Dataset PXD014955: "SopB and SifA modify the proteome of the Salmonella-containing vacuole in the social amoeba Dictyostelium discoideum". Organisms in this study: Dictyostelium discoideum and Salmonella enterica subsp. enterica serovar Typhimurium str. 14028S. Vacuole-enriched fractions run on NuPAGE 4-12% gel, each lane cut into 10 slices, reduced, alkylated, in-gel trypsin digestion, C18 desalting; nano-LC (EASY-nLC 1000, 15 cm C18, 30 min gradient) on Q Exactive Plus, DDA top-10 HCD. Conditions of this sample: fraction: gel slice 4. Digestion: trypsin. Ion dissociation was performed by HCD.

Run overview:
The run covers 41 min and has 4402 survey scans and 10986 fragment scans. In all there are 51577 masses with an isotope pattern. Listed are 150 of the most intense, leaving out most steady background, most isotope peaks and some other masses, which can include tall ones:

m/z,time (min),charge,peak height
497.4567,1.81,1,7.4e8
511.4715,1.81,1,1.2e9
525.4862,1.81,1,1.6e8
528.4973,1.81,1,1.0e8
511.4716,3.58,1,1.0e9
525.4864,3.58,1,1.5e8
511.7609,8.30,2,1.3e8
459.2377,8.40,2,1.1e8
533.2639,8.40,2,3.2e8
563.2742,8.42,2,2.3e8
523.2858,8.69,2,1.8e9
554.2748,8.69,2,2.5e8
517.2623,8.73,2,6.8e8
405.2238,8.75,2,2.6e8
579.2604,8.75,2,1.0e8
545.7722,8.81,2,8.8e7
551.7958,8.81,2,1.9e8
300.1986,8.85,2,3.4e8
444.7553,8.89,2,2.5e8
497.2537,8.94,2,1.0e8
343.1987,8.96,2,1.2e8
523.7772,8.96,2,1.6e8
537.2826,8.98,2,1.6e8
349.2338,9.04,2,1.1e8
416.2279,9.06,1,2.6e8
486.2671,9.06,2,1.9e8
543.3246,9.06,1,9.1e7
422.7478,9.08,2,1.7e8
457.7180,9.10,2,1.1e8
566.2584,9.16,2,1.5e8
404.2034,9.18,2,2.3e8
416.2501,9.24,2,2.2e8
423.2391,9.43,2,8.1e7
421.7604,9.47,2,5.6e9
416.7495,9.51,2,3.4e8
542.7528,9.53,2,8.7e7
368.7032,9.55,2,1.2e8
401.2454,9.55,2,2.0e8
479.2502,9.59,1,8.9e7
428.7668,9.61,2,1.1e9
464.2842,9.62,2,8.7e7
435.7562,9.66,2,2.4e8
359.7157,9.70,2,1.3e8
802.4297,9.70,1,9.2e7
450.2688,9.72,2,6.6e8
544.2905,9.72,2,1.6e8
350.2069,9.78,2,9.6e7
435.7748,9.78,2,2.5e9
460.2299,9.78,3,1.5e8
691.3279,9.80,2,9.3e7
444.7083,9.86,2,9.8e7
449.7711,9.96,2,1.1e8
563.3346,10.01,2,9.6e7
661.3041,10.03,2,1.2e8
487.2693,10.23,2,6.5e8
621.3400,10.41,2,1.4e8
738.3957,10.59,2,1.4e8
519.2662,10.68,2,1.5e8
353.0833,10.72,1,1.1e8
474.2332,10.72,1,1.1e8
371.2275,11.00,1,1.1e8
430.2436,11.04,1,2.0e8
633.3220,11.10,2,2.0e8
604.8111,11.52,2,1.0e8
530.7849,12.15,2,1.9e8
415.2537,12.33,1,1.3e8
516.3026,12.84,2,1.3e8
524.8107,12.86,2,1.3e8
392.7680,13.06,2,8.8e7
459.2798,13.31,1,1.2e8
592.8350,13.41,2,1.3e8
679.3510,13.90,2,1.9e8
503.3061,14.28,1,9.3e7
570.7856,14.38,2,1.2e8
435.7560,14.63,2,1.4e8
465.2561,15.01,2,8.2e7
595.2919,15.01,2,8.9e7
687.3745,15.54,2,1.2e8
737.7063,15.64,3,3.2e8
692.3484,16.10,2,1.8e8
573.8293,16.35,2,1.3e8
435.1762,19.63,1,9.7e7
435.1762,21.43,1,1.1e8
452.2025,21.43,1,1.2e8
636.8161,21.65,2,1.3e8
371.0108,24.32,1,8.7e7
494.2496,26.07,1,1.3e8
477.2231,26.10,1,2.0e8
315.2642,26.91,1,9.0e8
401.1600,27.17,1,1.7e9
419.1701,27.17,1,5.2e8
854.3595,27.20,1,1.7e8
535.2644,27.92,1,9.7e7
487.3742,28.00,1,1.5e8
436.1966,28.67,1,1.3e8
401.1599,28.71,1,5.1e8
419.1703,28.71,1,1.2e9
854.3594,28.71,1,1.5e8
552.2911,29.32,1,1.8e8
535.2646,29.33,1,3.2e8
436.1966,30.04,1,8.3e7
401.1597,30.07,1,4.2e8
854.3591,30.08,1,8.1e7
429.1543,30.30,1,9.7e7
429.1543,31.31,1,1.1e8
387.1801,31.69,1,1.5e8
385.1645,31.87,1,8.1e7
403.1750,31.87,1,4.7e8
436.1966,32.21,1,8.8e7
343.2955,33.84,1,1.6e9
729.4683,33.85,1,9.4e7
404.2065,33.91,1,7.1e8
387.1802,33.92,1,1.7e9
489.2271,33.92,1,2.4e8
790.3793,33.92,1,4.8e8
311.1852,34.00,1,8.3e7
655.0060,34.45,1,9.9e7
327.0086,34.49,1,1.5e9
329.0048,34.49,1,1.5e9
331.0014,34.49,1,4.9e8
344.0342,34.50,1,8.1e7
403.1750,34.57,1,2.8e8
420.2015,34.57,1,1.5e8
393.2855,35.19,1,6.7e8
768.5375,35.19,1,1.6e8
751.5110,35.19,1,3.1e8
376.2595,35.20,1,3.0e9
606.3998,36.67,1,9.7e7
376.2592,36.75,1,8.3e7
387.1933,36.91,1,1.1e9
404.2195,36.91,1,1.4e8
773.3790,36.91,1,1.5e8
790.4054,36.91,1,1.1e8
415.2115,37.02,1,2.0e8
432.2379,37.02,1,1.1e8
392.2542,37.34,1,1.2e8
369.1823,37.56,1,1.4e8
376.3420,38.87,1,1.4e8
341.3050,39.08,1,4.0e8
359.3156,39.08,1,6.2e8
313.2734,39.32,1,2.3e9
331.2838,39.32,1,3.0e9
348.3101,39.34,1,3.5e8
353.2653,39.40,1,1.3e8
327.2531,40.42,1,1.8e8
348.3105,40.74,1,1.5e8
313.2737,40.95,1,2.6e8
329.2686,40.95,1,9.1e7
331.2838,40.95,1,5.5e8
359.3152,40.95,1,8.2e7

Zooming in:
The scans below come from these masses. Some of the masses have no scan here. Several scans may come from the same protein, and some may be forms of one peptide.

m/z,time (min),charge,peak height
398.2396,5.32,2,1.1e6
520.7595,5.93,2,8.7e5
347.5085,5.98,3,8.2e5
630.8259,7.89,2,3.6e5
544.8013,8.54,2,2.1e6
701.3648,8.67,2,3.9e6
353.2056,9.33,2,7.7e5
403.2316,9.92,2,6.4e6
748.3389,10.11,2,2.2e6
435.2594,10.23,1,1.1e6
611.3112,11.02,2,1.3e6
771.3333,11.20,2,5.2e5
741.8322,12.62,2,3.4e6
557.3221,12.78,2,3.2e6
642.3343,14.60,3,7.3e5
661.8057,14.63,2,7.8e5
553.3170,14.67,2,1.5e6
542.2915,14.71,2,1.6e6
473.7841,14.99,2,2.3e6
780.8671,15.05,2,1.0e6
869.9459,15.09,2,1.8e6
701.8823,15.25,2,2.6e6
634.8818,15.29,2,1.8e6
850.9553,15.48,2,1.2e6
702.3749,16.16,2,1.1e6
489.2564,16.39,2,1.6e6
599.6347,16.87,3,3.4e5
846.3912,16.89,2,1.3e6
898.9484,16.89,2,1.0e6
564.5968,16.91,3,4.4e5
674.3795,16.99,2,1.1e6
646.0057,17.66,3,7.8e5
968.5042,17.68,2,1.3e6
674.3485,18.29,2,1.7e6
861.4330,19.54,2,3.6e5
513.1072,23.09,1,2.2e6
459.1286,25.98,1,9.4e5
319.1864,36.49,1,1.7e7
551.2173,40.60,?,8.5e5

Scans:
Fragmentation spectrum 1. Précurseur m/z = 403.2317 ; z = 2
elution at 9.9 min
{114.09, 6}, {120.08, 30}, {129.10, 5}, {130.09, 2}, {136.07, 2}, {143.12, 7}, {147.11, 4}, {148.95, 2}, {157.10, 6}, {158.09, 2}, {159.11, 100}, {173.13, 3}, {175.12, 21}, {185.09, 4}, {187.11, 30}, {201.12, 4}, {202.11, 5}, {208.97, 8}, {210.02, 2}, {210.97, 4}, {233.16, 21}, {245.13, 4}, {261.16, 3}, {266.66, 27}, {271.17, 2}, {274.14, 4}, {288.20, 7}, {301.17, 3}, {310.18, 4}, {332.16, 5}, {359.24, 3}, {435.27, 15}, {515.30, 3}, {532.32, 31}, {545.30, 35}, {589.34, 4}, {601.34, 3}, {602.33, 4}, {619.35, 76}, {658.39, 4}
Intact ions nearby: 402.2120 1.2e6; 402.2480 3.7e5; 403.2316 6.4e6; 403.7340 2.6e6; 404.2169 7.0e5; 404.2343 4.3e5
Possible peptides:
* SVSPFIR (prob. 99%)
Protein: Right handed beta helix domain-containing protein (DDB_G0287195, Q54KS1)
Peak assignments: {"immonium F": 120.08, "internal-SP-CO": 157.10, "y1-NH3": 158.09, "a2": 159.11, "y1": 175.12, "internal-SP": 185.09, "b2": 187.11, "internal-FI-CO": 233.16, "internal-PF": 245.13, "internal-FI": 261.16, "y4²⁺": 266.66, "y2-NH3": 271.17, "b3": 274.14, "y2": 288.20, "y5-H2O²⁺": 301.17, "y5²⁺": 310.18, "internal-SPF": 332.16, "y3": 435.27, "y4-NH3": 515.30, "y4": 532.32, "y5-H2O": 601.34, "y5-NH3": 602.33, "y5": 619.35}

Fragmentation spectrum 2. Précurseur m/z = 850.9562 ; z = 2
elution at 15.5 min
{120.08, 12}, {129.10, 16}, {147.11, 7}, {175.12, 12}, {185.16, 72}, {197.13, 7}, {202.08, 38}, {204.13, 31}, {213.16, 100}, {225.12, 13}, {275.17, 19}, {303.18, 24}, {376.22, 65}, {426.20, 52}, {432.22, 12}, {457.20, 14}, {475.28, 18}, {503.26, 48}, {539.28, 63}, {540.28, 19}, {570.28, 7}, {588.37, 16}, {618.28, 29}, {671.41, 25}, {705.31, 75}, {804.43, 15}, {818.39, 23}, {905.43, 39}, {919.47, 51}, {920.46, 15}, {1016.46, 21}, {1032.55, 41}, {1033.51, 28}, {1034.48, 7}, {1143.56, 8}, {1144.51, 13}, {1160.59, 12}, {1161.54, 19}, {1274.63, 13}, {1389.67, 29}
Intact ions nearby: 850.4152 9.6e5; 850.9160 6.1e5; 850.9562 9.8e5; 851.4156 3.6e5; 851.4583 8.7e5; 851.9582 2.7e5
Possible peptides:
* VLVDNQLDSELVTAGK (prob. 99%)
Protein: ZZ-type zinc finger-containing protein (DDB_G0276057, Q75JM6)
Peak assignments: {"y1-H2O": 129.10, "y1": 147.11, "a2": 185.16, "y2": 204.13, "b2": 213.16, "y3": 275.17, "y4": 376.22, "internal-VDNQ": 457.20, "y5": 475.28, "y6": 588.37, "y8": 804.43, "y9": 919.47, "y10": 1032.55, "y13": 1389.67}

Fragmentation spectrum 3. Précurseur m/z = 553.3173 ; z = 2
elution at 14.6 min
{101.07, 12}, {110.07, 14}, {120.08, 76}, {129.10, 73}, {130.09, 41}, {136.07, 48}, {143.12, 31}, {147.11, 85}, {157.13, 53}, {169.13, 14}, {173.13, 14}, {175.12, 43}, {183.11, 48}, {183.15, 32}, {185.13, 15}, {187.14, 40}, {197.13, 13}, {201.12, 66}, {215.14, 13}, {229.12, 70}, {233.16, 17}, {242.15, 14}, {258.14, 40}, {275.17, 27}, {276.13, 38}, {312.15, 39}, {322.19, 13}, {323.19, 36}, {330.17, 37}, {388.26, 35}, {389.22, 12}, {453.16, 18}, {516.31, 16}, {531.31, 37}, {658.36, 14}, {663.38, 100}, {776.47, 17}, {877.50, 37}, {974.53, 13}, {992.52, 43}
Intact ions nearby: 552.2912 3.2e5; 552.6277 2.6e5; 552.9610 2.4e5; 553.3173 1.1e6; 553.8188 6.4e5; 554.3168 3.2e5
Possible peptides:
* LDTLFQIQK (prob. 99%)
Protein: Acyl-coenzyme A oxidase (acoA, Q54RB0)
Peak assignments: {"immonium Q": 101.07, "immonium F": 120.08, "y1-H2O": 129.10, "y1-NH3": 130.09, "y1": 147.11, "internal-TL-CO": 187.14, "internal-TL-H2O": 197.13, "a2": 201.12, "internal-TL": 215.14, "b2": 229.12, "internal-QI": 242.15, "y2-NH3": 258.14, "y2": 275.17, "internal-FQ": 276.13, "b3-H2O": 312.15, "b3": 330.17, "y3": 388.26, "internal-LFQ": 389.22, "y4": 516.31, "y5": 663.38, "y6": 776.47, "y8-H2O": 974.53, "y8": 992.52}

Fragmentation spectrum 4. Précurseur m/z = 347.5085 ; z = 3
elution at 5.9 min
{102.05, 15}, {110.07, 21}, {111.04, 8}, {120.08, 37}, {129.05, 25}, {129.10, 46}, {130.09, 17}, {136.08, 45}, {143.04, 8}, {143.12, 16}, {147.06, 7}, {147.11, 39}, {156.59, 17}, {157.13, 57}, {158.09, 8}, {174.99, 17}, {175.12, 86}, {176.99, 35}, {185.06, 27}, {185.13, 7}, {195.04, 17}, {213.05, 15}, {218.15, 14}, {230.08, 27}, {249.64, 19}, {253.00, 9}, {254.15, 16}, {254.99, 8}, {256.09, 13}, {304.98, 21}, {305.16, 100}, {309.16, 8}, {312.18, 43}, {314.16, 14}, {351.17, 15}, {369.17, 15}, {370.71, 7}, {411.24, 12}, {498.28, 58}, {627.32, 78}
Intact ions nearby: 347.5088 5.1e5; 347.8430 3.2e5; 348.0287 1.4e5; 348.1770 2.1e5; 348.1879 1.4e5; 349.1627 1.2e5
Possible peptides:
* DNAIESVHR (prob. 99%)
Protein: Probable glutamate--tRNA ligase, cytoplasmic (gluS, Q54KB8)
Peak assignments: {"immonium E": 102.05, "immonium H": 110.07, "y2²⁺": 156.59, "internal-AI-CO": 157.13, "y1-NH3": 158.09, "y1": 175.12, "internal-AI": 185.13, "b2-NH3": 213.05, "b2": 230.08, "y4²⁺": 249.64, "y5-H2O²⁺": 305.16, "y2": 312.18, "y5²⁺": 314.16, "y6²⁺": 370.71, "y3": 411.24, "y4": 498.28, "y5": 627.32}

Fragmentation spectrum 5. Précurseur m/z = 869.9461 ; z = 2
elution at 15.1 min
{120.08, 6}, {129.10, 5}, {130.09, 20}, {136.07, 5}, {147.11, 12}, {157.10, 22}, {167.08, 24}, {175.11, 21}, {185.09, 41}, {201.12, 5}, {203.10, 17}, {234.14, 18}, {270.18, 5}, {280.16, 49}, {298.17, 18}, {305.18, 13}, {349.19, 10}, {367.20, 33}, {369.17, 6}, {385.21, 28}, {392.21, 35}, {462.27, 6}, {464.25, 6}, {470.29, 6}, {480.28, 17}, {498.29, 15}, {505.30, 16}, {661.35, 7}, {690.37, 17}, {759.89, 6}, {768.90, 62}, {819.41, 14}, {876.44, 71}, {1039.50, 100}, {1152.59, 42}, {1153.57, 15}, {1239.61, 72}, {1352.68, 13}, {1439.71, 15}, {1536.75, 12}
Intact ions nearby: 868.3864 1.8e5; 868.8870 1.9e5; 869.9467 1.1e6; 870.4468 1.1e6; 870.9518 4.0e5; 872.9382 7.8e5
Possible peptides:
* TTPSLSLYGENALSASK (prob. 99%)
Protein: Probable glutamate--tRNA ligase, cytoplasmic (gluS, Q54KB8)
Peak assignments: {"y1-H2O": 129.10, "y1-NH3": 130.09, "immonium Y": 136.07, "y1": 147.11, "a2": 175.11, "b2-H2O": 185.09, "internal-SL": 201.12, "b2": 203.10, "y2": 234.14, "internal-PSL-H2O": 280.16, "internal-PSL": 298.17, "y3": 305.18, "b4-H2O": 369.17, "internal-PSLS": 385.21, "y4": 392.21, "internal-PSLSL": 498.29, "y5": 505.30, "internal-PSLSLY": 661.35, "y7": 690.37, "y15-H2O²⁺": 759.89, "y15²⁺": 768.90, "y9": 876.44, "y10": 1039.50, "y11": 1152.59, "y12": 1239.61}

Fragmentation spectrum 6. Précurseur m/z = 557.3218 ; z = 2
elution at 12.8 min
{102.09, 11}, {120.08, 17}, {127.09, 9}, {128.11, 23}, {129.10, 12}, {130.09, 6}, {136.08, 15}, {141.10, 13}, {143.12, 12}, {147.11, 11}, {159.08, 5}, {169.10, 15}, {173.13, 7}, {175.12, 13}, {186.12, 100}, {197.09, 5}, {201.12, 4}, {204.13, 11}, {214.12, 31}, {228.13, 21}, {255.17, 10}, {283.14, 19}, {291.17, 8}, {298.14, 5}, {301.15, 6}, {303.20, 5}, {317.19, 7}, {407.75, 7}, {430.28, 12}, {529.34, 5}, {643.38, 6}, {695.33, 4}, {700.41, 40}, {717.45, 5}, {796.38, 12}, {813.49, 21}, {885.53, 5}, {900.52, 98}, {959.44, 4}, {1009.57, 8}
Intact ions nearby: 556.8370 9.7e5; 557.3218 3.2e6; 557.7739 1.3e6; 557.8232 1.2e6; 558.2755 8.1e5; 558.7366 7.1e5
Possible peptides:
* NVSLGNVIAAR (prob. 99%)
Protein: Dipeptidyl peptidase 3 (dpp3-1, Q557H1)
Peak assignments: {"internal-SL-CO": 173.13, "y1": 175.12, "a2": 186.12, "b2-NH3": 197.09, "internal-SL": 201.12, "b2": 214.12, "b3-H2O": 283.14, "b3": 301.15, "y3": 317.19, "y4": 430.28, "y5": 529.34, "y6": 643.38, "y7": 700.41, "y8": 813.49, "y9": 900.52}

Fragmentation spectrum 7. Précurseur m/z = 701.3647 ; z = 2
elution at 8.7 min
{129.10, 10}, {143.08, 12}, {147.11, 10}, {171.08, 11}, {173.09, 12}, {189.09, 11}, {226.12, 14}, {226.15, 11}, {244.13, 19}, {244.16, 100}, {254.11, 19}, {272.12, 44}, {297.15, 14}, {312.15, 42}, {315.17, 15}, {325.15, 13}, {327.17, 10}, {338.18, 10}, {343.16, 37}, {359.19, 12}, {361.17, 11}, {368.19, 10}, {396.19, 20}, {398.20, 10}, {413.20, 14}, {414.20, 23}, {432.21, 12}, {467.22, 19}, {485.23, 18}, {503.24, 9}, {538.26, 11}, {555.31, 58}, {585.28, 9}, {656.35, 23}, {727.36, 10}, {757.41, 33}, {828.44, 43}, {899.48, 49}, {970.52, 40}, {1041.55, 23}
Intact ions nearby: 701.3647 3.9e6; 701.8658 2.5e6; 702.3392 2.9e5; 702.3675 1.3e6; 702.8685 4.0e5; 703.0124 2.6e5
Possible peptides:
* STTAAAAATTPVDPK (prob. 99%)
Protein: Pescadillo homolog (DDB_G0289415, Q54HJ2)
Peak assignments: {"y1-H2O": 129.10, "internal-AA": 143.08, "y1": 147.11, "b2-H2O": 171.08, "internal-TA": 173.09, "b2": 189.09, "internal-TAA-H2O": 226.12, "y2-H2O": 226.15, "internal-TAA": 244.13, "y2": 244.16, "b3-H2O": 272.12, "internal-PVD": 312.15, "internal-TAAA": 315.17, "b4-H2O": 343.16, "y3": 359.19, "b4": 361.17, "internal-TPVD": 413.20, "b5-H2O": 414.20, "b5": 432.21, "b6-H2O": 485.23, "b6": 503.24, "y5": 555.31, "y7": 757.41, "y8": 828.44, "y9": 899.48, "y10": 970.52, "y11": 1041.55}

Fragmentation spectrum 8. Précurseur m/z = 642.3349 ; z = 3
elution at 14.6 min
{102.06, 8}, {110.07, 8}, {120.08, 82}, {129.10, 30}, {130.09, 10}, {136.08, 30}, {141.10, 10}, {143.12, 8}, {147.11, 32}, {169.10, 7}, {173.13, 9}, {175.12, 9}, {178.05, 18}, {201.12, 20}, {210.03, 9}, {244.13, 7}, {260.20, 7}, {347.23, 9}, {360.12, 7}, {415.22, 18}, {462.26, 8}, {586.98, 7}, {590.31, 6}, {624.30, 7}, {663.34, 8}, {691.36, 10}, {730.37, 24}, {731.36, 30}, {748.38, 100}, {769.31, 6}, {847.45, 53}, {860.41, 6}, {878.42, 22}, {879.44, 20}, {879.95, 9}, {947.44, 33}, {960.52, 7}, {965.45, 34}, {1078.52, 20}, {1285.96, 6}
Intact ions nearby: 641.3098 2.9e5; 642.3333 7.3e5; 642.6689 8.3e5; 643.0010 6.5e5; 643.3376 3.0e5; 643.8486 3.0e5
Possible peptides:
* KGLDSTEFSIVGTQDSLK (prob. 99%)
Protein: Probable glutamate--tRNA ligase, cytoplasmic (gluS, Q54KB8)
Peak assignments: {"immonium E": 102.06, "immonium F": 120.08, "y1-H2O": 129.10, "y1-NH3": 130.09, "b3-H2O²⁺": 141.10, "y1": 147.11, "b2-NH3": 169.10, "internal-SI-CO": 173.13, "internal-SI": 201.12, "y2": 260.20, "y3": 347.23, "y8-H2O²⁺": 415.22, "y4": 462.26, "y5": 590.31, "y6": 691.36, "y7-H2O": 730.37, "y7": 748.38, "y8": 847.45, "b8-H2O": 860.41, "b8": 878.42, "b9-H2O": 947.44, "y9": 960.52, "b9": 965.45}

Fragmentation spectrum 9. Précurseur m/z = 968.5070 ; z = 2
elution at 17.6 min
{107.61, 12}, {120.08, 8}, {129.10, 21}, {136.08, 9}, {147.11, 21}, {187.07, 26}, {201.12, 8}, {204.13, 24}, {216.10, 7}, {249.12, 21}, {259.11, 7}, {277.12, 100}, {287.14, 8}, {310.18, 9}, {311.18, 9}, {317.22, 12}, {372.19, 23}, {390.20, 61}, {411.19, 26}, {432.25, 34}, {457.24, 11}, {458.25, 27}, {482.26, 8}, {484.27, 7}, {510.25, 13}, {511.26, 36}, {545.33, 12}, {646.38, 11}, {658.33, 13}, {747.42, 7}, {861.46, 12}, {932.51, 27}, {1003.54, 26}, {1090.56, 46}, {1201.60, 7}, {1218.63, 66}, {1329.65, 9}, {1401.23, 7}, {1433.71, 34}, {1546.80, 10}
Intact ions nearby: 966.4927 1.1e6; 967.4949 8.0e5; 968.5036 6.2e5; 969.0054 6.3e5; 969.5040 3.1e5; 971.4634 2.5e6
Possible peptides:
* EFILSQGASAANTTLDLGK (prob. 99%)
Protein: Probable glutamate--tRNA ligase, cytoplasmic (gluS, Q54KB8)
Peak assignments: {"immonium F": 120.08, "y1-H2O": 129.10, "y1": 147.11, "internal-LS": 201.12, "y2": 204.13, "internal-SQ": 216.10, "a2": 249.12, "b2-H2O": 259.11, "b2": 277.12, "y3": 317.22, "b3-H2O": 372.19, "b3": 390.20, "y4": 432.25, "y9-NH3²⁺": 458.25, "y5": 545.33, "y6": 646.38, "y7": 747.42, "y8": 861.46, "y9": 932.51, "y10": 1003.54, "y11": 1090.56, "y13-NH3": 1201.60, "y13": 1218.63, "y14-NH3": 1329.65, "y15": 1433.71, "y16": 1546.80}

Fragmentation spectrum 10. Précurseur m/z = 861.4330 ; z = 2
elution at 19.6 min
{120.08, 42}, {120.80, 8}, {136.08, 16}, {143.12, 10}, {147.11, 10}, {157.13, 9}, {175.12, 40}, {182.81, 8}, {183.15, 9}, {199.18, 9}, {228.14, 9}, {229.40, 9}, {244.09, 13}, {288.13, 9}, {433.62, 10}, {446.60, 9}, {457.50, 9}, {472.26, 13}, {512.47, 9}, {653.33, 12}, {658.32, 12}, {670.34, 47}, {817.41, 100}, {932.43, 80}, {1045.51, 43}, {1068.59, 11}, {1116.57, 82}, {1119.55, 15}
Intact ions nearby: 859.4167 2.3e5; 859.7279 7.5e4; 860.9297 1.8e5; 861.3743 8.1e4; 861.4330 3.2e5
Possible peptides:
* GEGTFLAIDFPTPAER as its M+1 isotope (prob. 99%)
Protein: 4-aminobutyrate aminotransferase (gabT, Q55FI1)
Peak assignments: {"immonium F": 120.08, "y1": 175.12, "b3": 244.09, "y4": 472.26, "y6-NH3": 653.33, "b7-H2O": 658.32, "y6": 670.34, "y7": 817.41, "y8": 932.43, "y9": 1045.51, "y10": 1116.57}

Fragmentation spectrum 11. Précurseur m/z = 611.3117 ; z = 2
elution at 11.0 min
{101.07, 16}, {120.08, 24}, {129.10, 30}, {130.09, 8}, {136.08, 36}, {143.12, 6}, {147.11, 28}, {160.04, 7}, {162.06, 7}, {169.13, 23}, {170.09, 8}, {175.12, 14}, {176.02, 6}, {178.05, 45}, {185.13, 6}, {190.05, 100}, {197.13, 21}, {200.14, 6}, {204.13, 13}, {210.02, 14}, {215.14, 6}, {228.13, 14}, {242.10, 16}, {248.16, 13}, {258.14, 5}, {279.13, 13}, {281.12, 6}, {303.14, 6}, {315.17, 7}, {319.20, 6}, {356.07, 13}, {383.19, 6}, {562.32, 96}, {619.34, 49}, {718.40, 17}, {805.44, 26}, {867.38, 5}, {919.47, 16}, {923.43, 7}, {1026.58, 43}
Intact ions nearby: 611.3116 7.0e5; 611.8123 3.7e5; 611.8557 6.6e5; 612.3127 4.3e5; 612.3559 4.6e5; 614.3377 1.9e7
Possible peptides:
* [Acetyl]-M[Oxidation]LNSVGGSVATK (prob. 99%)
Protein: Calcium channel flower (DDB_G0292752, Q54CR4)
Peak assignments: {"y1-H2O": 129.10, "y1-NH3": 130.09, "y1": 147.11, "a1": 162.06, "b1": 190.05, "internal-LN-CO": 200.14, "internal-LN": 228.13, "y2": 248.16, "internal-SVA": 258.14, "b2": 303.14, "internal-LNS": 315.17, "y3": 319.20, "y6": 562.32, "y7": 619.34, "y8": 718.40, "y9": 805.44, "y10": 919.47}

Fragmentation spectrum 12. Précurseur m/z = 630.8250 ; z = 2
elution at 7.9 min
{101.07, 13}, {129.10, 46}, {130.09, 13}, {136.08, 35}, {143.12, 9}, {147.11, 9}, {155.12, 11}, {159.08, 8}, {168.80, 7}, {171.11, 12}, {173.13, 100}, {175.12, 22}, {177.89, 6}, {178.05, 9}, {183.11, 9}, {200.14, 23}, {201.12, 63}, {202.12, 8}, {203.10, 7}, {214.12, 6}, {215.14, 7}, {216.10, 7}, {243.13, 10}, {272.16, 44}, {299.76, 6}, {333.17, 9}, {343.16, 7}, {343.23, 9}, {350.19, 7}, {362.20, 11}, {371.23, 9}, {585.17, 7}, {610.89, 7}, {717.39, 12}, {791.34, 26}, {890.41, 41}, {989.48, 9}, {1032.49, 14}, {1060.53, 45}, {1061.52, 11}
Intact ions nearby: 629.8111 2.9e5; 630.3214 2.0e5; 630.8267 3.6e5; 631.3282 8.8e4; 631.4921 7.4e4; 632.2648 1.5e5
Possible peptides:
* TVAVVNEDAQSK (prob. 99%)
Protein: Kinesin-related protein 1 (kif1, Q9NGQ2)
Peak assignments: {"immonium Q": 101.07, "y1-H2O": 129.10, "y1-NH3": 130.09, "internal-VA-CO": 143.12, "y1": 147.11, "internal-VA": 171.11, "a2": 173.13, "b2-H2O": 183.11, "b2": 201.12, "b2+i": 202.12, "internal-VN": 214.12, "internal-QS": 216.10, "b3": 272.16, "internal-VNE": 343.16, "a4": 343.23, "y3": 362.20, "b4": 371.23, "y7": 791.34, "y8": 890.41, "y9": 989.48, "y10": 1060.53}

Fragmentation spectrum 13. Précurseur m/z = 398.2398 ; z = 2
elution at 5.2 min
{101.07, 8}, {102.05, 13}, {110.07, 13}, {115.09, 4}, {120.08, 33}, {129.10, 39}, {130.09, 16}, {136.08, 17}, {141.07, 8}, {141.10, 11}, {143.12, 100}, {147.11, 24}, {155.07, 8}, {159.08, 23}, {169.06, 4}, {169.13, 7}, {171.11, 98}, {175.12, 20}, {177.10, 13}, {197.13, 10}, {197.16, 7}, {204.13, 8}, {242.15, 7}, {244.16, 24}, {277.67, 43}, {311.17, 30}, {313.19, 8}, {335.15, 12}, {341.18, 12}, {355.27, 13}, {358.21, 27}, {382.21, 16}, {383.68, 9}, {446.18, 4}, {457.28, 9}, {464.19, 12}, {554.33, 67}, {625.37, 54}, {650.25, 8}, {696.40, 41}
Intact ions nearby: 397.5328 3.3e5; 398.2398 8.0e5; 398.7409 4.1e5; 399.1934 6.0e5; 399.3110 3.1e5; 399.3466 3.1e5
Possible peptides:
* VAAPVNPK (prob. 99%)
Protein: Probable glutamate--tRNA ligase, cytoplasmic (gluS, Q54KB8)
Peak assignments: {"y1-H2O": 129.10, "y1-NH3": 130.09, "a2": 143.12, "y1": 147.11, "internal-PV-CO": 169.13, "b2": 171.11, "internal-PV": 197.13, "b3": 242.15, "y2": 244.16, "y5²⁺": 277.67, "internal-PVN": 311.17, "y6²⁺": 313.19, "y3-NH3": 341.18, "y3": 358.21, "internal-APVN": 382.21, "y4": 457.28, "y5": 554.33, "y6": 625.37, "y7": 696.40}

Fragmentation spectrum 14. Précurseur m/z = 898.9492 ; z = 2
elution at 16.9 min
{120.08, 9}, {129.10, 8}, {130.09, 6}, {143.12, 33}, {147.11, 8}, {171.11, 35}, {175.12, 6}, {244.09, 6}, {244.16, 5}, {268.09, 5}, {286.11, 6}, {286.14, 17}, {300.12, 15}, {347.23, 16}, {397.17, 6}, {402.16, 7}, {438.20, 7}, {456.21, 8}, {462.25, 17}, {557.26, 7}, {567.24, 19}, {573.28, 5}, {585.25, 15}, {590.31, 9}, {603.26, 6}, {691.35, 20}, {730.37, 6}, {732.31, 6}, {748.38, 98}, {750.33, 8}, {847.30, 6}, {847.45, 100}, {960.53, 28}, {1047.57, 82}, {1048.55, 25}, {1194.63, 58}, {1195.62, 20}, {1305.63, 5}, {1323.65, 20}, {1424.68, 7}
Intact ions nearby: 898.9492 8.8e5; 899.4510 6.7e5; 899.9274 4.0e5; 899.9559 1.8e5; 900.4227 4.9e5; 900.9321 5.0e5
Relative to scan 8, this peptide measures about 128.10 Da lighter. The peaks in common include that scan's y1, y3, y4, y5, y6, y7, y8 and y9. Shifted by that mass: that scan's b8 to 750.33 (b7 here).
Possible peptides:
* GLDSTEFSIVGTQDSLK (prob. 99%)
Protein: Probable glutamate--tRNA ligase, cytoplasmic (gluS, Q54KB8)
Peak assignments: {"immonium F": 120.08, "y1-H2O": 129.10, "y1-NH3": 130.09, "a2": 143.12, "y1": 147.11, "b2": 171.11, "internal-QD": 244.09, "b3": 286.14, "y3": 347.23, "internal-GTQD": 402.16, "b5-H2O": 456.21, "y4": 462.25, "y5-NH3": 573.28, "b6-H2O": 585.25, "y5": 590.31, "b6": 603.26, "y6": 691.35, "y7-H2O": 730.37, "b7-H2O": 732.31, "y7": 748.38, "b7": 750.33, "y8": 847.45, "y9": 960.53, "y10": 1047.57, "y11": 1194.63}

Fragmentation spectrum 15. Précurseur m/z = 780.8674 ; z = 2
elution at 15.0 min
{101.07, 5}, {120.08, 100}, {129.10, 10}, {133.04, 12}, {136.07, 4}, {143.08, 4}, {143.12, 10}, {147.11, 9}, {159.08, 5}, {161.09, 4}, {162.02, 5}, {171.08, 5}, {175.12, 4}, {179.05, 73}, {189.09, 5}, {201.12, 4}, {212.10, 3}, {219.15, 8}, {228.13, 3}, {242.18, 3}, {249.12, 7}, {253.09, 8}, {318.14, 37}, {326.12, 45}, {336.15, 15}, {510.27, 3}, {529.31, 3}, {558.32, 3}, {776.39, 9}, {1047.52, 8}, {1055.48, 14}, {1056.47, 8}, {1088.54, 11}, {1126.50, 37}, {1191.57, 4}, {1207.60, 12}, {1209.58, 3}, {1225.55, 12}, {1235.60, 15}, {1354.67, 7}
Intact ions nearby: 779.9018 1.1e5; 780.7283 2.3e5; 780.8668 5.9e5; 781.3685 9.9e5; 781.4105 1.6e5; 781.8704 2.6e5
Possible peptides:
* STFVANRPNTFFC[Carbamidomethyl] (prob. 99%)
Protein: Large ribosomal subunit protein eL20 (rpl18a, Q54MK8)
Peak assignments: {"immonium F": 120.08, "immonium C(cam)": 133.04, "a2": 161.09, "b2-H2O": 171.08, "y1": 179.05, "b2": 189.09, "internal-PN": 212.10, "internal-TF": 249.12, "b3-H2O": 318.14, "y2": 326.12, "b3": 336.15, "b10": 1088.54, "y9": 1126.50}

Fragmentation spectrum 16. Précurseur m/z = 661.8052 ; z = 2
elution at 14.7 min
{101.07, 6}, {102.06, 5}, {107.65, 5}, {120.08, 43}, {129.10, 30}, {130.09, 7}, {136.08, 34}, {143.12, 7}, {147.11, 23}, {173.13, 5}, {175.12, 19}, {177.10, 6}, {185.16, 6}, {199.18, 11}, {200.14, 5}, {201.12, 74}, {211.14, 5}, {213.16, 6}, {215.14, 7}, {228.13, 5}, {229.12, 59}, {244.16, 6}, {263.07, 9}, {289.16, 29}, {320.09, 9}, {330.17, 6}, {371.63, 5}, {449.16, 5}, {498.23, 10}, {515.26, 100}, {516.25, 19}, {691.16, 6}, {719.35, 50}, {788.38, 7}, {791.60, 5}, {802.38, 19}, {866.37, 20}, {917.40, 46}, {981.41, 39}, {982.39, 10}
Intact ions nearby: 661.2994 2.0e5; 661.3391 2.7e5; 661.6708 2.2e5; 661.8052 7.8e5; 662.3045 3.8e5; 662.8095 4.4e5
Possible peptides:
* DLIDM[Oxidation]GFPENR (prob. 99%)
Protein: ZZ-type zinc finger-containing protein (DDB_G0276057, Q75JM6)
Peak assignments: {"immonium E": 102.06, "immonium F": 120.08, "y1": 175.12, "a2": 201.12, "b2": 229.12, "internal-DM[Oxidation]": 263.07, "y2": 289.16, "internal-DM[Oxidation]G": 320.09, "y4-NH3": 498.23, "y4": 515.26, "y6": 719.35, "y7-CH4SO": 802.38, "y7": 866.37, "y8": 981.41}

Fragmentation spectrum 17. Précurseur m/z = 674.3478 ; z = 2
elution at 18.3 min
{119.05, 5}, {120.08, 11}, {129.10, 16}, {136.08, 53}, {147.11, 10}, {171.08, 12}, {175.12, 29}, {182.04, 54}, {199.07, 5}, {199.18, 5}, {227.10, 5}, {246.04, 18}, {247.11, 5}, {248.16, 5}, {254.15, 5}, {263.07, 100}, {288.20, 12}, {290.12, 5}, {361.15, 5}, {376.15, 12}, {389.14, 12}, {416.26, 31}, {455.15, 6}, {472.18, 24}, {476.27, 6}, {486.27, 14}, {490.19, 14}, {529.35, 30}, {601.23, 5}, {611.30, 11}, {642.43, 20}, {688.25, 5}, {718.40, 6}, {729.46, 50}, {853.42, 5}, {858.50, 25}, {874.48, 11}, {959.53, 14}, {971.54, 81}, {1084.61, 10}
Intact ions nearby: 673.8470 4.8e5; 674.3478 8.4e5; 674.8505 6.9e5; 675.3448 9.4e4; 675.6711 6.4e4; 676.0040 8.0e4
Possible peptides:
* [Gln->pyro-Glu]-QNYTESLIQIR (prob. 99%)
Protein: ZZ-type zinc finger-containing protein (DDB_G0276057, Q75JM6)
Peak assignments: {"immonium Y": 136.08, "y1": 175.12, "y2": 288.20, "a3": 361.15, "b3": 389.14, "y3": 416.26, "b4-H2O": 472.18, "b4": 490.19, "y4": 529.35, "b5-H2O": 601.23, "y5": 642.43, "b6-H2O": 688.25, "y6": 729.46, "y7": 858.50}

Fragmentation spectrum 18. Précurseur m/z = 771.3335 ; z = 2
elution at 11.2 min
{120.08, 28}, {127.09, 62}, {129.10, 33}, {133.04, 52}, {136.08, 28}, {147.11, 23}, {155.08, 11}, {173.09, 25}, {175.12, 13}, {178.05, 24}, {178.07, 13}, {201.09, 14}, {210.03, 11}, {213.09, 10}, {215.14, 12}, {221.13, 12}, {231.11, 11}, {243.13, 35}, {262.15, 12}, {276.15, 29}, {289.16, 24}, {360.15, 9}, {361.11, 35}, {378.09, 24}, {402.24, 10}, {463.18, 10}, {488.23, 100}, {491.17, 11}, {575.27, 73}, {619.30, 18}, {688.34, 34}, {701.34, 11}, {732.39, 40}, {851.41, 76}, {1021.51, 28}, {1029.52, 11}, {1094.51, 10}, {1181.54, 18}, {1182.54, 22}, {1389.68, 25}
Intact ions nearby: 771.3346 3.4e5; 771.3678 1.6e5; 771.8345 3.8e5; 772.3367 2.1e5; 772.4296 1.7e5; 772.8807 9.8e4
Possible peptides:
* AEC[Carbamidomethyl]C[Carbamidomethyl]GIYLSPDEK (prob. 99%)
Protein: Dipeptidyl peptidase 3 (dpp3-1, Q557H1)
Peak assignments: {"y1-H2O": 129.10, "immonium C(cam)": 133.04, "immonium Y": 136.08, "y1": 147.11, "a2": 173.09, "b2": 201.09, "internal-PD": 213.09, "y2": 276.15, "b3": 361.11, "internal-C[Carbamidomethyl]C[Carbamidomethyl]G": 378.09, "y4": 488.23, "internal-C[Carbamidomethyl]C[Carbamidomethyl]GI": 491.17, "y5": 575.27, "y6": 688.34, "y7": 851.41, "y9": 1021.51, "y10": 1181.54, "y10+i": 1182.54}

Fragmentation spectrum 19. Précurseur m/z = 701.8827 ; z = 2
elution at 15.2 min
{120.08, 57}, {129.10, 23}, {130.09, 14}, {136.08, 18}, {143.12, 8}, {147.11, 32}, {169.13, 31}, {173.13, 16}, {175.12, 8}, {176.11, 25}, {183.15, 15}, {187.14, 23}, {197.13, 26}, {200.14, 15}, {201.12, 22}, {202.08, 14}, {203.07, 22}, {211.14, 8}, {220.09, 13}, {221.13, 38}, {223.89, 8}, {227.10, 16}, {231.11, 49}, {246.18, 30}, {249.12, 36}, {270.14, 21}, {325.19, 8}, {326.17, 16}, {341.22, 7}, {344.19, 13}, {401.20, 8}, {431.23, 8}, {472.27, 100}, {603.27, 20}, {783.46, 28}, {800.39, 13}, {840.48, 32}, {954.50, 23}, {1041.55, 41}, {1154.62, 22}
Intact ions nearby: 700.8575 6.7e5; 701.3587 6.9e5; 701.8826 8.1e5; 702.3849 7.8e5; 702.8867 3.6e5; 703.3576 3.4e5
Possible peptides:
* FTLSNGPTLPEVK (prob. 99%)
Protein: Probable glutamate--tRNA ligase, cytoplasmic (gluS, Q54KB8)
Peak assignments: {"immonium F": 120.08, "y1-H2O": 129.10, "y1-NH3": 130.09, "y1": 147.11, "internal-LS-CO": 173.13, "internal-LP-CO": 183.15, "internal-LS": 201.12, "internal-SN": 202.08, "internal-LP": 211.14, "a2": 221.13, "internal-PE": 227.10, "b2-H2O": 231.11, "y2": 246.18, "b2": 249.12, "internal-PEV": 326.17, "b3-H2O": 344.19, "b4-H2O": 431.23, "y4": 472.27, "b6-NH3": 603.27, "y7": 783.46, "b8-H2O": 800.39, "y8": 840.48, "y10": 1041.55}

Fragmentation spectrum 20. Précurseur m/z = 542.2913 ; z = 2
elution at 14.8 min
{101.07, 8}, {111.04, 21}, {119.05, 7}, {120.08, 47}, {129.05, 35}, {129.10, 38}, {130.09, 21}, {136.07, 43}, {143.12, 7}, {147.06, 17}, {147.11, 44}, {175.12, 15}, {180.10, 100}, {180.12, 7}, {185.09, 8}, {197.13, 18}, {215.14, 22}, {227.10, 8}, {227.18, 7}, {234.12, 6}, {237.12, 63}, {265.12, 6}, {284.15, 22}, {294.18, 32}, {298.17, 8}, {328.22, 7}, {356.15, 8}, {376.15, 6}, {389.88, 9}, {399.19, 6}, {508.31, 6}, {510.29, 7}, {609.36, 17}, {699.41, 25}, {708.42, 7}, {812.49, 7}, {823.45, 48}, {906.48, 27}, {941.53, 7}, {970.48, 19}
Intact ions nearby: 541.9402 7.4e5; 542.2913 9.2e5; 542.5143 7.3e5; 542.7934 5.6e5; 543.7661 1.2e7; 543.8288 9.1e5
Possible peptides:
* IM[Oxidation]DVTTLFK (prob. 99%)
Protein: Pescadillo homolog (DDB_G0289415, Q54HJ2)
Peak assignments: {"immonium F": 120.08, "y1-H2O": 129.10, "y1-NH3": 130.09, "y1": 147.11, "b2-CH4SO": 197.13, "y2": 294.18, "b3": 376.15, "y4": 508.31, "prec-CH4SO²⁺": 510.29, "y5": 609.36, "y6": 708.42, "y7": 823.45, "y8": 970.48}

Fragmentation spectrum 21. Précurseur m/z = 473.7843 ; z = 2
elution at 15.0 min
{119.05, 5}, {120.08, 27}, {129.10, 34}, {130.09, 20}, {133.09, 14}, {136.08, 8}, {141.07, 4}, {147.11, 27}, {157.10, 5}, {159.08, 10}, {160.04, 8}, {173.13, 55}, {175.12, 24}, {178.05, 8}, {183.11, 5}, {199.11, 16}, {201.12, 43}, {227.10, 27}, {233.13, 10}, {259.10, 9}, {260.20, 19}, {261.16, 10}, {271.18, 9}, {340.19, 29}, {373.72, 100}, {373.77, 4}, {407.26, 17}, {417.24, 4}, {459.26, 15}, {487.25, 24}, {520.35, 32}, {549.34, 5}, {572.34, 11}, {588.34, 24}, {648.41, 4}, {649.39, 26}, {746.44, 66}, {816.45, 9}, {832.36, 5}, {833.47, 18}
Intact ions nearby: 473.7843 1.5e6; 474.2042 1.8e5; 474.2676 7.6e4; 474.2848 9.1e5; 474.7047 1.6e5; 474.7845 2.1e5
Possible peptides:
* ISPELFLK (prob. 99%)
Protein: lysine--tRNA ligase (mlysS, Q54LP4)
Peak assignments: {"immonium F": 120.08, "y1-H2O": 129.10, "y1-NH3": 130.09, "y1": 147.11, "a2": 173.13, "b2-H2O": 183.11, "internal-PE-CO": 199.11, "b2": 201.12, "internal-PE": 227.10, "y2": 260.20, "internal-LF": 261.16, "internal-PEL": 340.19, "y6²⁺": 373.72, "y3": 407.26, "y7²⁺": 417.24, "internal-PELF": 487.25, "y4": 520.35, "y5": 649.39, "y6": 746.44, "y7-NH3": 816.45, "y7": 833.47}

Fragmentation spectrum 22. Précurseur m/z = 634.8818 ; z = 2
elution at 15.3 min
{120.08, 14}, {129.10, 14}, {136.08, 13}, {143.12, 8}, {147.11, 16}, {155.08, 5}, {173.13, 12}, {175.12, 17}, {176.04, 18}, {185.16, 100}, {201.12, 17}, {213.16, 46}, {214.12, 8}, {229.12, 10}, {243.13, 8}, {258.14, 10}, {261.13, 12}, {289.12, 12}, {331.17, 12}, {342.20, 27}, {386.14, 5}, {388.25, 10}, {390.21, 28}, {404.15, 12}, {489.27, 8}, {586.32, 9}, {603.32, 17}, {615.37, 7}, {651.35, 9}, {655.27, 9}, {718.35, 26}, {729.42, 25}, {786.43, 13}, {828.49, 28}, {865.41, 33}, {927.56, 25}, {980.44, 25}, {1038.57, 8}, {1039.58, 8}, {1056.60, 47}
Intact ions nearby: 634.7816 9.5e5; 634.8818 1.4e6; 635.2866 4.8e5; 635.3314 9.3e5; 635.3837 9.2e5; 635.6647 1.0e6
Possible peptides:
* VIEVVNNLLQK (prob. 99%)
Protein: Dynamin-A (dymA, Q94464)
Peak assignments: {"y1-H2O": 129.10, "y1": 147.11, "a2": 185.16, "internal-EV-CO": 201.12, "b2": 213.16, "internal-VN": 214.12, "internal-EV": 229.12, "internal-IE": 243.13, "y2-NH3": 258.14, "b3": 342.20, "y3": 388.25, "y5": 615.37, "y6": 729.42, "y7": 828.49, "y8": 927.56, "y9-NH3": 1039.58, "y9": 1056.60}

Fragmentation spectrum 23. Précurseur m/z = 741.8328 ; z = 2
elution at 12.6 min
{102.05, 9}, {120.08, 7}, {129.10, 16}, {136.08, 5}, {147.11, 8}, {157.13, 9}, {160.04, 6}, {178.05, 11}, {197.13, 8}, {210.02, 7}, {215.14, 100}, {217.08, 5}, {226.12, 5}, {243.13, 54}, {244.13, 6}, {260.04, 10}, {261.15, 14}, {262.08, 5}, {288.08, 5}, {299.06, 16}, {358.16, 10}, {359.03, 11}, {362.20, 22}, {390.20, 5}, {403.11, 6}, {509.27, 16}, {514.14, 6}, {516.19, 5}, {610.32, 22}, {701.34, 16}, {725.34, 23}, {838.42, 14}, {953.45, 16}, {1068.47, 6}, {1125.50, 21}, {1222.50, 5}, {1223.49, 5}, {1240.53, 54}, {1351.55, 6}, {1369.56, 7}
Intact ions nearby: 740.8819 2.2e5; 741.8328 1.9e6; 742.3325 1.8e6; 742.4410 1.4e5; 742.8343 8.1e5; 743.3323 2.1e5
Possible peptides:
* LEDGDDLDTFTNK (prob. 99%)
Protein: Probable glutamate--tRNA ligase, cytoplasmic (gluS, Q54KB8)
Peak assignments: {"immonium E": 102.05, "immonium F": 120.08, "y1-H2O": 129.10, "y1": 147.11, "a2": 215.14, "internal-DT": 217.08, "b2": 243.13, "y2-NH3": 244.13, "y2": 261.15, "internal-DGD": 288.08, "b3": 358.16, "y3": 362.20, "internal-DGDD": 403.11, "y4": 509.27, "y5": 610.32, "y6": 725.34, "y7": 838.42, "y8": 953.45, "y9": 1068.47, "y10": 1125.50, "b11": 1222.50, "y11-NH3": 1223.49, "y11": 1240.53, "y12-H2O": 1351.55, "y12": 1369.56}

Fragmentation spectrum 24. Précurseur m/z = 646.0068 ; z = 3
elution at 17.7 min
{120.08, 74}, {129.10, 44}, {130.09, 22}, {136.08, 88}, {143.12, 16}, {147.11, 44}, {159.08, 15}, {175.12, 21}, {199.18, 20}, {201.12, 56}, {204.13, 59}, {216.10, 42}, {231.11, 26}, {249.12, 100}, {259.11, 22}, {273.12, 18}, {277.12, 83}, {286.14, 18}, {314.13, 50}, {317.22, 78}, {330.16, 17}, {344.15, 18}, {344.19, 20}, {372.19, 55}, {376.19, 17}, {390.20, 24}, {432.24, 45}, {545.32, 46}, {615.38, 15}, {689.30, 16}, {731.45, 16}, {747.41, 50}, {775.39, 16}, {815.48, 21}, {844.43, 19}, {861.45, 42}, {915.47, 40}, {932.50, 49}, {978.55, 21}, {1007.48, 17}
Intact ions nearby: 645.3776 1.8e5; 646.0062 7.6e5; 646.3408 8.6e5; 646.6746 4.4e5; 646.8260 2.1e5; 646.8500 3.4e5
The same neutral mass as scan 9, at another charge and at about the same time. Shared peaks include scan 9's y1, y2, y3, y4, y5, y7, y8 and y9.
Possible peptides:
* EFILSQGASAANTTLDLGK (prob. 99%)
Protein: Probable glutamate--tRNA ligase, cytoplasmic (gluS, Q54KB8)
Peak assignments: {"immonium F": 120.08, "y1-H2O": 129.10, "y1-NH3": 130.09, "y1": 147.11, "internal-AS": 159.08, "internal-LS": 201.12, "y2": 204.13, "internal-SQ": 216.10, "a2": 249.12, "b2-H2O": 259.11, "b2": 277.12, "internal-DLG": 286.14, "y3": 317.22, "internal-TLD": 330.16, "internal-SQGA": 344.15, "b3-H2O": 372.19, "b3": 390.20, "y4": 432.24, "y5": 545.32, "y7": 747.41, "b7": 775.39, "y8-NH3": 844.43, "y8": 861.45, "y9-NH3": 915.47, "y9": 932.50}

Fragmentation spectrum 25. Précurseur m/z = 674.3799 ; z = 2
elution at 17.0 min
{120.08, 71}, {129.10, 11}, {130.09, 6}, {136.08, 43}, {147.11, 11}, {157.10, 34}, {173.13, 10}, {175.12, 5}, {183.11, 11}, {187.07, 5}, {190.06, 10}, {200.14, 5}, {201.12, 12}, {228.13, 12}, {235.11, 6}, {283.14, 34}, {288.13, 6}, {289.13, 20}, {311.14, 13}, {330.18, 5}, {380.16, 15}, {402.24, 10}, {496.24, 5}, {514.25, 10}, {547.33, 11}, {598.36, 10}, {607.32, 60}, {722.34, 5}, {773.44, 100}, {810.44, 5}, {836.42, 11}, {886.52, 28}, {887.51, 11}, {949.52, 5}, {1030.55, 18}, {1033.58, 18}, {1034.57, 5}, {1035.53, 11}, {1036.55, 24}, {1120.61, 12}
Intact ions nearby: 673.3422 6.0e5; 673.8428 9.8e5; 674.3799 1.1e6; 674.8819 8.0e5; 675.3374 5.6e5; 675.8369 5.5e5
Possible peptides:
* VGASFLPESSLLK (prob. 99%)
Protein: Calcium channel flower (DDB_G0292752, Q54CR4)
Peak assignments: {"immonium F": 120.08, "a2": 129.10, "y1-NH3": 130.09, "y1": 147.11, "b2": 157.10, "internal-SL-CO": 173.13, "internal-SL-H2O": 183.11, "a3": 200.14, "internal-SL": 201.12, "b3": 228.13, "internal-SF": 235.11, "y6-NH3²⁺": 330.18, "internal-PESSL": 514.25, "y7": 773.44, "y8": 886.52, "y9": 1033.58, "y10": 1120.61}

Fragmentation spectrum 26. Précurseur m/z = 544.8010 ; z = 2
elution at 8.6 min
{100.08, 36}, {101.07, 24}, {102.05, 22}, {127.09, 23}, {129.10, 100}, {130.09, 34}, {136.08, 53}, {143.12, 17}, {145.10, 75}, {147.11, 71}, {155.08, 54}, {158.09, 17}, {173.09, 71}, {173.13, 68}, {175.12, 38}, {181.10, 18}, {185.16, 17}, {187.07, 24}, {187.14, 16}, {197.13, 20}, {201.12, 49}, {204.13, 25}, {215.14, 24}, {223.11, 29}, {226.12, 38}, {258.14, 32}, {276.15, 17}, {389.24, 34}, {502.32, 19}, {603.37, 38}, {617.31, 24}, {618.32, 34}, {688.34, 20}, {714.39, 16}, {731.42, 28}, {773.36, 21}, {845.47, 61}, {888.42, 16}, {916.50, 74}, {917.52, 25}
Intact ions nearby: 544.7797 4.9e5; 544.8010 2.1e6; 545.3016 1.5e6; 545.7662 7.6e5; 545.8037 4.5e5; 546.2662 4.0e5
Possible peptides:
* ATANQTLLEK (prob. 99%)
Protein: Pescadillo homolog (DDB_G0289415, Q54HJ2)
Peak assignments: {"immonium Q": 101.07, "immonium E": 102.05, "y1-H2O": 129.10, "y1-NH3": 130.09, "a2": 145.10, "y1": 147.11, "b2-H2O": 155.08, "b2": 173.09, "internal-TL-CO": 187.14, "internal-TL-H2O": 197.13, "internal-TL": 215.14, "b3-H2O": 226.12, "y2-H2O": 258.14, "y2": 276.15, "y3": 389.24, "y4": 502.32, "y5": 603.37, "y6-NH3": 714.39, "y6": 731.42, "y7": 845.47, "y8": 916.50}

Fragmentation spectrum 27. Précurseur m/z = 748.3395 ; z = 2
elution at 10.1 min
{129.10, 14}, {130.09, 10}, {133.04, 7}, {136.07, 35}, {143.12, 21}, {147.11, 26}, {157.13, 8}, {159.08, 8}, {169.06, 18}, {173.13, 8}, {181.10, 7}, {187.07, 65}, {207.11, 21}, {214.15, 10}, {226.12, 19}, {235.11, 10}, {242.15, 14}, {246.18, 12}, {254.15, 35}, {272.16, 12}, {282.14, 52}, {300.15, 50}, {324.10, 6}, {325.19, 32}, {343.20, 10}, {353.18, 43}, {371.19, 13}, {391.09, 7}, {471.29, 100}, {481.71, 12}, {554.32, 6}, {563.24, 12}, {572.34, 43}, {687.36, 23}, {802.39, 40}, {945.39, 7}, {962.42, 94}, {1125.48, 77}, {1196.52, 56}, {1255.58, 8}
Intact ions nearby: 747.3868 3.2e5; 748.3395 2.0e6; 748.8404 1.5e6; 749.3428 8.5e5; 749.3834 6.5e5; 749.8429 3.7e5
Possible peptides:
* EGIAYC[Carbamidomethyl]DDTPQVK (prob. 99%)
Protein: Probable glutamate--tRNA ligase, cytoplasmic (gluS, Q54KB8)
Peak assignments: {"y1-H2O": 129.10, "y1-NH3": 130.09, "immonium C(cam)": 133.04, "immonium Y": 136.07, "y1": 147.11, "a2": 159.08, "b2-H2O": 169.06, "b2": 187.07, "internal-AY-CO": 207.11, "internal-PQ": 226.12, "internal-AY": 235.11, "internal-GIA": 242.15, "y2": 246.18, "a3": 272.16, "b3-H2O": 282.14, "b3": 300.15, "internal-YC[Carbamidomethyl]": 324.10, "internal-PQV": 325.19, "a4": 343.20, "b4-H2O": 353.18, "b4": 371.19, "internal-C[Carbamidomethyl]DD": 391.09, "y4": 471.29, "y8²⁺": 481.71, "y5-H2O": 554.32, "y9²⁺": 563.24, "y5": 572.34, "y6": 687.36, "y7": 802.39, "y8-NH3": 945.39, "y8": 962.42, "y9": 1125.48, "y10": 1196.52}

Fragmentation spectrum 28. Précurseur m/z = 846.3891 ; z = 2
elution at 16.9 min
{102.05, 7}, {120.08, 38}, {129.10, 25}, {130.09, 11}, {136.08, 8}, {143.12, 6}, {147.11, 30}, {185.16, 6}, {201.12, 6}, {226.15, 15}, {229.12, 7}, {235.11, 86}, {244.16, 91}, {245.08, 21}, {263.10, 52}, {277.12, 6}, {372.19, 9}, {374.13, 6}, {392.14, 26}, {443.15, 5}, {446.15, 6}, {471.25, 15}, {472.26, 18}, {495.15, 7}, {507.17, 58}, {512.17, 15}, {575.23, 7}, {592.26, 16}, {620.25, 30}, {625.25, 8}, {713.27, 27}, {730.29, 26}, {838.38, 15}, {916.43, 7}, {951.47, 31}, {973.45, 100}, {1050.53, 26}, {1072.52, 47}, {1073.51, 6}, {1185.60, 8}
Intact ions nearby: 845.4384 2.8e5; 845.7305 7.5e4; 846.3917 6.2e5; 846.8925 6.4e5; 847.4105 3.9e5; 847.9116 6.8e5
Possible peptides:
* DFEDLVGNESDNIPK (prob. 99%)
Protein: Pescadillo homolog (DDB_G0289415, Q54HJ2)
Peak assignments: {"immonium E": 102.05, "immonium F": 120.08, "y1-H2O": 129.10, "y1-NH3": 130.09, "y1": 147.11, "internal-DL-CO": 201.12, "y2-H2O": 226.15, "internal-DL": 229.12, "a2": 235.11, "y2": 244.16, "internal-ED": 245.08, "b2": 263.10, "internal-FE": 277.12, "b3-H2O": 374.13, "b3": 392.14, "internal-NESD": 446.15, "b4": 507.17, "a5": 592.26, "b5": 620.25, "y8": 916.43, "y9": 973.45, "y10": 1072.52, "y11": 1185.60}

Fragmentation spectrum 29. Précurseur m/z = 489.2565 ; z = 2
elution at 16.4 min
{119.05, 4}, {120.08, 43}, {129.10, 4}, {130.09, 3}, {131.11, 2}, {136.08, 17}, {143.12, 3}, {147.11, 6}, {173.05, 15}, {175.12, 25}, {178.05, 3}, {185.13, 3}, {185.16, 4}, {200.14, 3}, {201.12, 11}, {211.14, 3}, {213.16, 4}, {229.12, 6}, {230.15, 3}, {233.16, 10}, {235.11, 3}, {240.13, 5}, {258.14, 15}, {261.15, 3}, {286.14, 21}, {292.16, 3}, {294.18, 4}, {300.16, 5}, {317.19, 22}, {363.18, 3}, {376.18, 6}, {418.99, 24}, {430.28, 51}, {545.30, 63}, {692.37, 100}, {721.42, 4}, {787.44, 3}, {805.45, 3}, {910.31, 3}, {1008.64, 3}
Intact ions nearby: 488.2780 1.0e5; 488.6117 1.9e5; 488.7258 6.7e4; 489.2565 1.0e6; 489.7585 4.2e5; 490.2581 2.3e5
Possible peptides:
* DGLFDIAAR (prob. 99%)
Protein: 4-aminobutyrate aminotransferase (gabT, Q55FI1)
Peak assignments: {"immonium F": 120.08, "b2": 173.05, "y1": 175.12, "internal-IA": 185.13, "internal-DI-CO": 201.12, "internal-DI": 229.12, "a3": 258.14, "b3": 286.14, "y3-NH3": 300.16, "y3": 317.19, "internal-LFD": 376.18, "y4": 430.28, "y5": 545.30, "y6": 692.37, "y7-H2O": 787.44, "y7": 805.45}

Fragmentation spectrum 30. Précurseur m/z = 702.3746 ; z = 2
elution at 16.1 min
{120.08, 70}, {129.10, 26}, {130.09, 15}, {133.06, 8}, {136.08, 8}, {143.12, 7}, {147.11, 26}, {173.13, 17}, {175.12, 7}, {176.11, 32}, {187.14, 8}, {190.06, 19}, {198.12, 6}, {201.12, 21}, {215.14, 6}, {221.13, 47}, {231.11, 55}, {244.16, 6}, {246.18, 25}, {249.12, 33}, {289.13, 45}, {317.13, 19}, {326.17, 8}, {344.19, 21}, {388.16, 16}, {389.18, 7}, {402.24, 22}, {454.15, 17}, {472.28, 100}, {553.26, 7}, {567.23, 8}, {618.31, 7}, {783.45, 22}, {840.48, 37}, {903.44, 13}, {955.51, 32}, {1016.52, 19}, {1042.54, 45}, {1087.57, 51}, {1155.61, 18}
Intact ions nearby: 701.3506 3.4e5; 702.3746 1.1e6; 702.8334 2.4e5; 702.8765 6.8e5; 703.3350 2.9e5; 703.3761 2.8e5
Relative to scan 19, this peptide measures about 0.98 Da heavier. Shared peaks include scan 19's b2, y1, y2, y4, y7 and y8. Moved by the same mass: that scan's y10 to 1042.54.
Possible peptides:
* FTLSN[Deamidated]GPTLPEVK (prob. 99%)
Protein: Probable glutamate--tRNA ligase, cytoplasmic (gluS, Q54KB8)
Peak assignments: {"immonium F": 120.08, "y1-H2O": 129.10, "y1-NH3": 130.09, "y1": 147.11, "internal-LS-CO": 173.13, "internal-TL-CO": 187.14, "internal-LS": 201.12, "internal-TL": 215.14, "a2": 221.13, "b2-H2O": 231.11, "y2": 246.18, "b2": 249.12, "internal-PEV": 326.17, "b3-H2O": 344.19, "y4": 472.28, "y7": 783.45, "y8": 840.48, "y9": 955.51, "y10": 1042.54, "y11": 1155.61}

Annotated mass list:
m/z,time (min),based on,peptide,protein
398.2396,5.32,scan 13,VAAPVNPK,gluS
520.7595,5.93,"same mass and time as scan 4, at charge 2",DNAIESVHR,gluS
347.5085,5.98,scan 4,DNAIESVHR,gluS
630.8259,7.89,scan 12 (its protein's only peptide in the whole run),TVAVVNEDAQSK,kif1 (rests on one peptide)
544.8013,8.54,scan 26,ATANQTLLEK,DDB_G0289415
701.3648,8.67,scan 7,STTAAAAATTPVDPK,DDB_G0289415
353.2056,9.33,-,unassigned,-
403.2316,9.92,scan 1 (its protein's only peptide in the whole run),SVSPFIR,Right handed beta helix domain-containing protein (Q54KS1) (rests on one peptide)
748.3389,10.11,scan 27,EGIAYC[Carbamidomethyl]DDTPQVK,gluS
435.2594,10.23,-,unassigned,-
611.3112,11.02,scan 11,[Acetyl]-M[Oxidation]LNSVGGSVATK,Calcium channel flower (Q54CR4)
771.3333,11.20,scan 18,AEC[Carbamidomethyl]C[Carbamidomethyl]GIYLSPDEK,dpp3-1
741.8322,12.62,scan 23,LEDGDDLDTFTNK,gluS
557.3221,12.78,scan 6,NVSLGNVIAAR,dpp3-1
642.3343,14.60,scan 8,KGLDSTEFSIVGTQDSLK,gluS
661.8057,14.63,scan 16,DLIDM[Oxidation]GFPENR,ZZ-type zinc finger-containing protein (Q75JM6)
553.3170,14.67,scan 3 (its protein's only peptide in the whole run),LDTLFQIQK,acoA (rests on one peptide)
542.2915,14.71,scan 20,IM[Oxidation]DVTTLFK,DDB_G0289415
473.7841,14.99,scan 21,ISPELFLK,mlysS
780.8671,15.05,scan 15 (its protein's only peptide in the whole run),STFVANRPNTFFC[Carbamidomethyl],rpl18a (rests on one peptide)
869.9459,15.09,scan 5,TTPSLSLYGENALSASK,gluS
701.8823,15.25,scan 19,FTLSNGPTLPEVK,gluS
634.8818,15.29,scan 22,VIEVVNNLLQK,dymA
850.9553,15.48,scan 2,VLVDNQLDSELVTAGK,ZZ-type zinc finger-containing protein (Q75JM6)
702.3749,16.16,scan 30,FTLSN[Deamidated]GPTLPEVK,gluS
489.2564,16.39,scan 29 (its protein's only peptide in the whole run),DGLFDIAAR,gabT (rests on one peptide)
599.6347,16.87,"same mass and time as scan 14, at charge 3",GLDSTEFSIVGTQDSLK,gluS
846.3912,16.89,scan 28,DFEDLVGNESDNIPK,DDB_G0289415
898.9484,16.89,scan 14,GLDSTEFSIVGTQDSLK,gluS
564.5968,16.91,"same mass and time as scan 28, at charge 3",DFEDLVGNESDNIPK,DDB_G0289415
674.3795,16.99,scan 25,VGASFLPESSLLK,Calcium channel flower (Q54CR4)
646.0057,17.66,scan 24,EFILSQGASAANTTLDLGK,gluS
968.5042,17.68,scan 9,EFILSQGASAANTTLDLGK,gluS
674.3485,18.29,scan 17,[Gln->pyro-Glu]-QNYTESLIQIR,ZZ-type zinc finger-containing protein (Q75JM6)
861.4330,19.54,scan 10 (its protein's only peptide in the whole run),GEGTFLAIDFPTPAER as its M+1 isotope,gabT (rests on one peptide)
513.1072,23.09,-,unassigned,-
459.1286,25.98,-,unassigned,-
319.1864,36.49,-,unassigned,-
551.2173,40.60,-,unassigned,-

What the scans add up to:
- Scans 2, 16 and 17: 3 peptides of ZZ-type zinc finger-containing protein (DDB_G0276057, Q75JM6). These scans cover residues 6-21, 191-201 and 459-469 of its 540 residues.
- Scans 4, 5, 8, 9, 13, 14, 19, 23, 24, 27 and 30: 9 peptides of Probable glutamate--tRNA ligase, cytoplasmic (gluS, Q54KB8). These scans cover residues 41-58, 70-86, 313-325, 331-339, 501-519, 546-558, 664-676 and 745-752 of its 764 residues.
- Scans 6 and 18: 2 peptides of Dipeptidyl peptidase 3 (dpp3-1, Q557H1). These scans cover residues 390-400 and 495-507 of its 691 residues.
- Scans 7, 20, 26 and 28: 4 peptides of Pescadillo homolog (DDB_G0289415, Q54HJ2). These scans cover residues 280-294, 335-358 and 626-635 of its 678 residues.
- Scans 10 and 29: 2 peptides of 4-aminobutyrate aminotransferase (gabT, Q55FI1). These scans cover residues 410-418 and 428-443 of its 495 residues.
- Scans 11 and 25: 2 peptides of Calcium channel flower (DDB_G0292752, Q54CR4). These scans cover residues 1-25 of its 154 residues.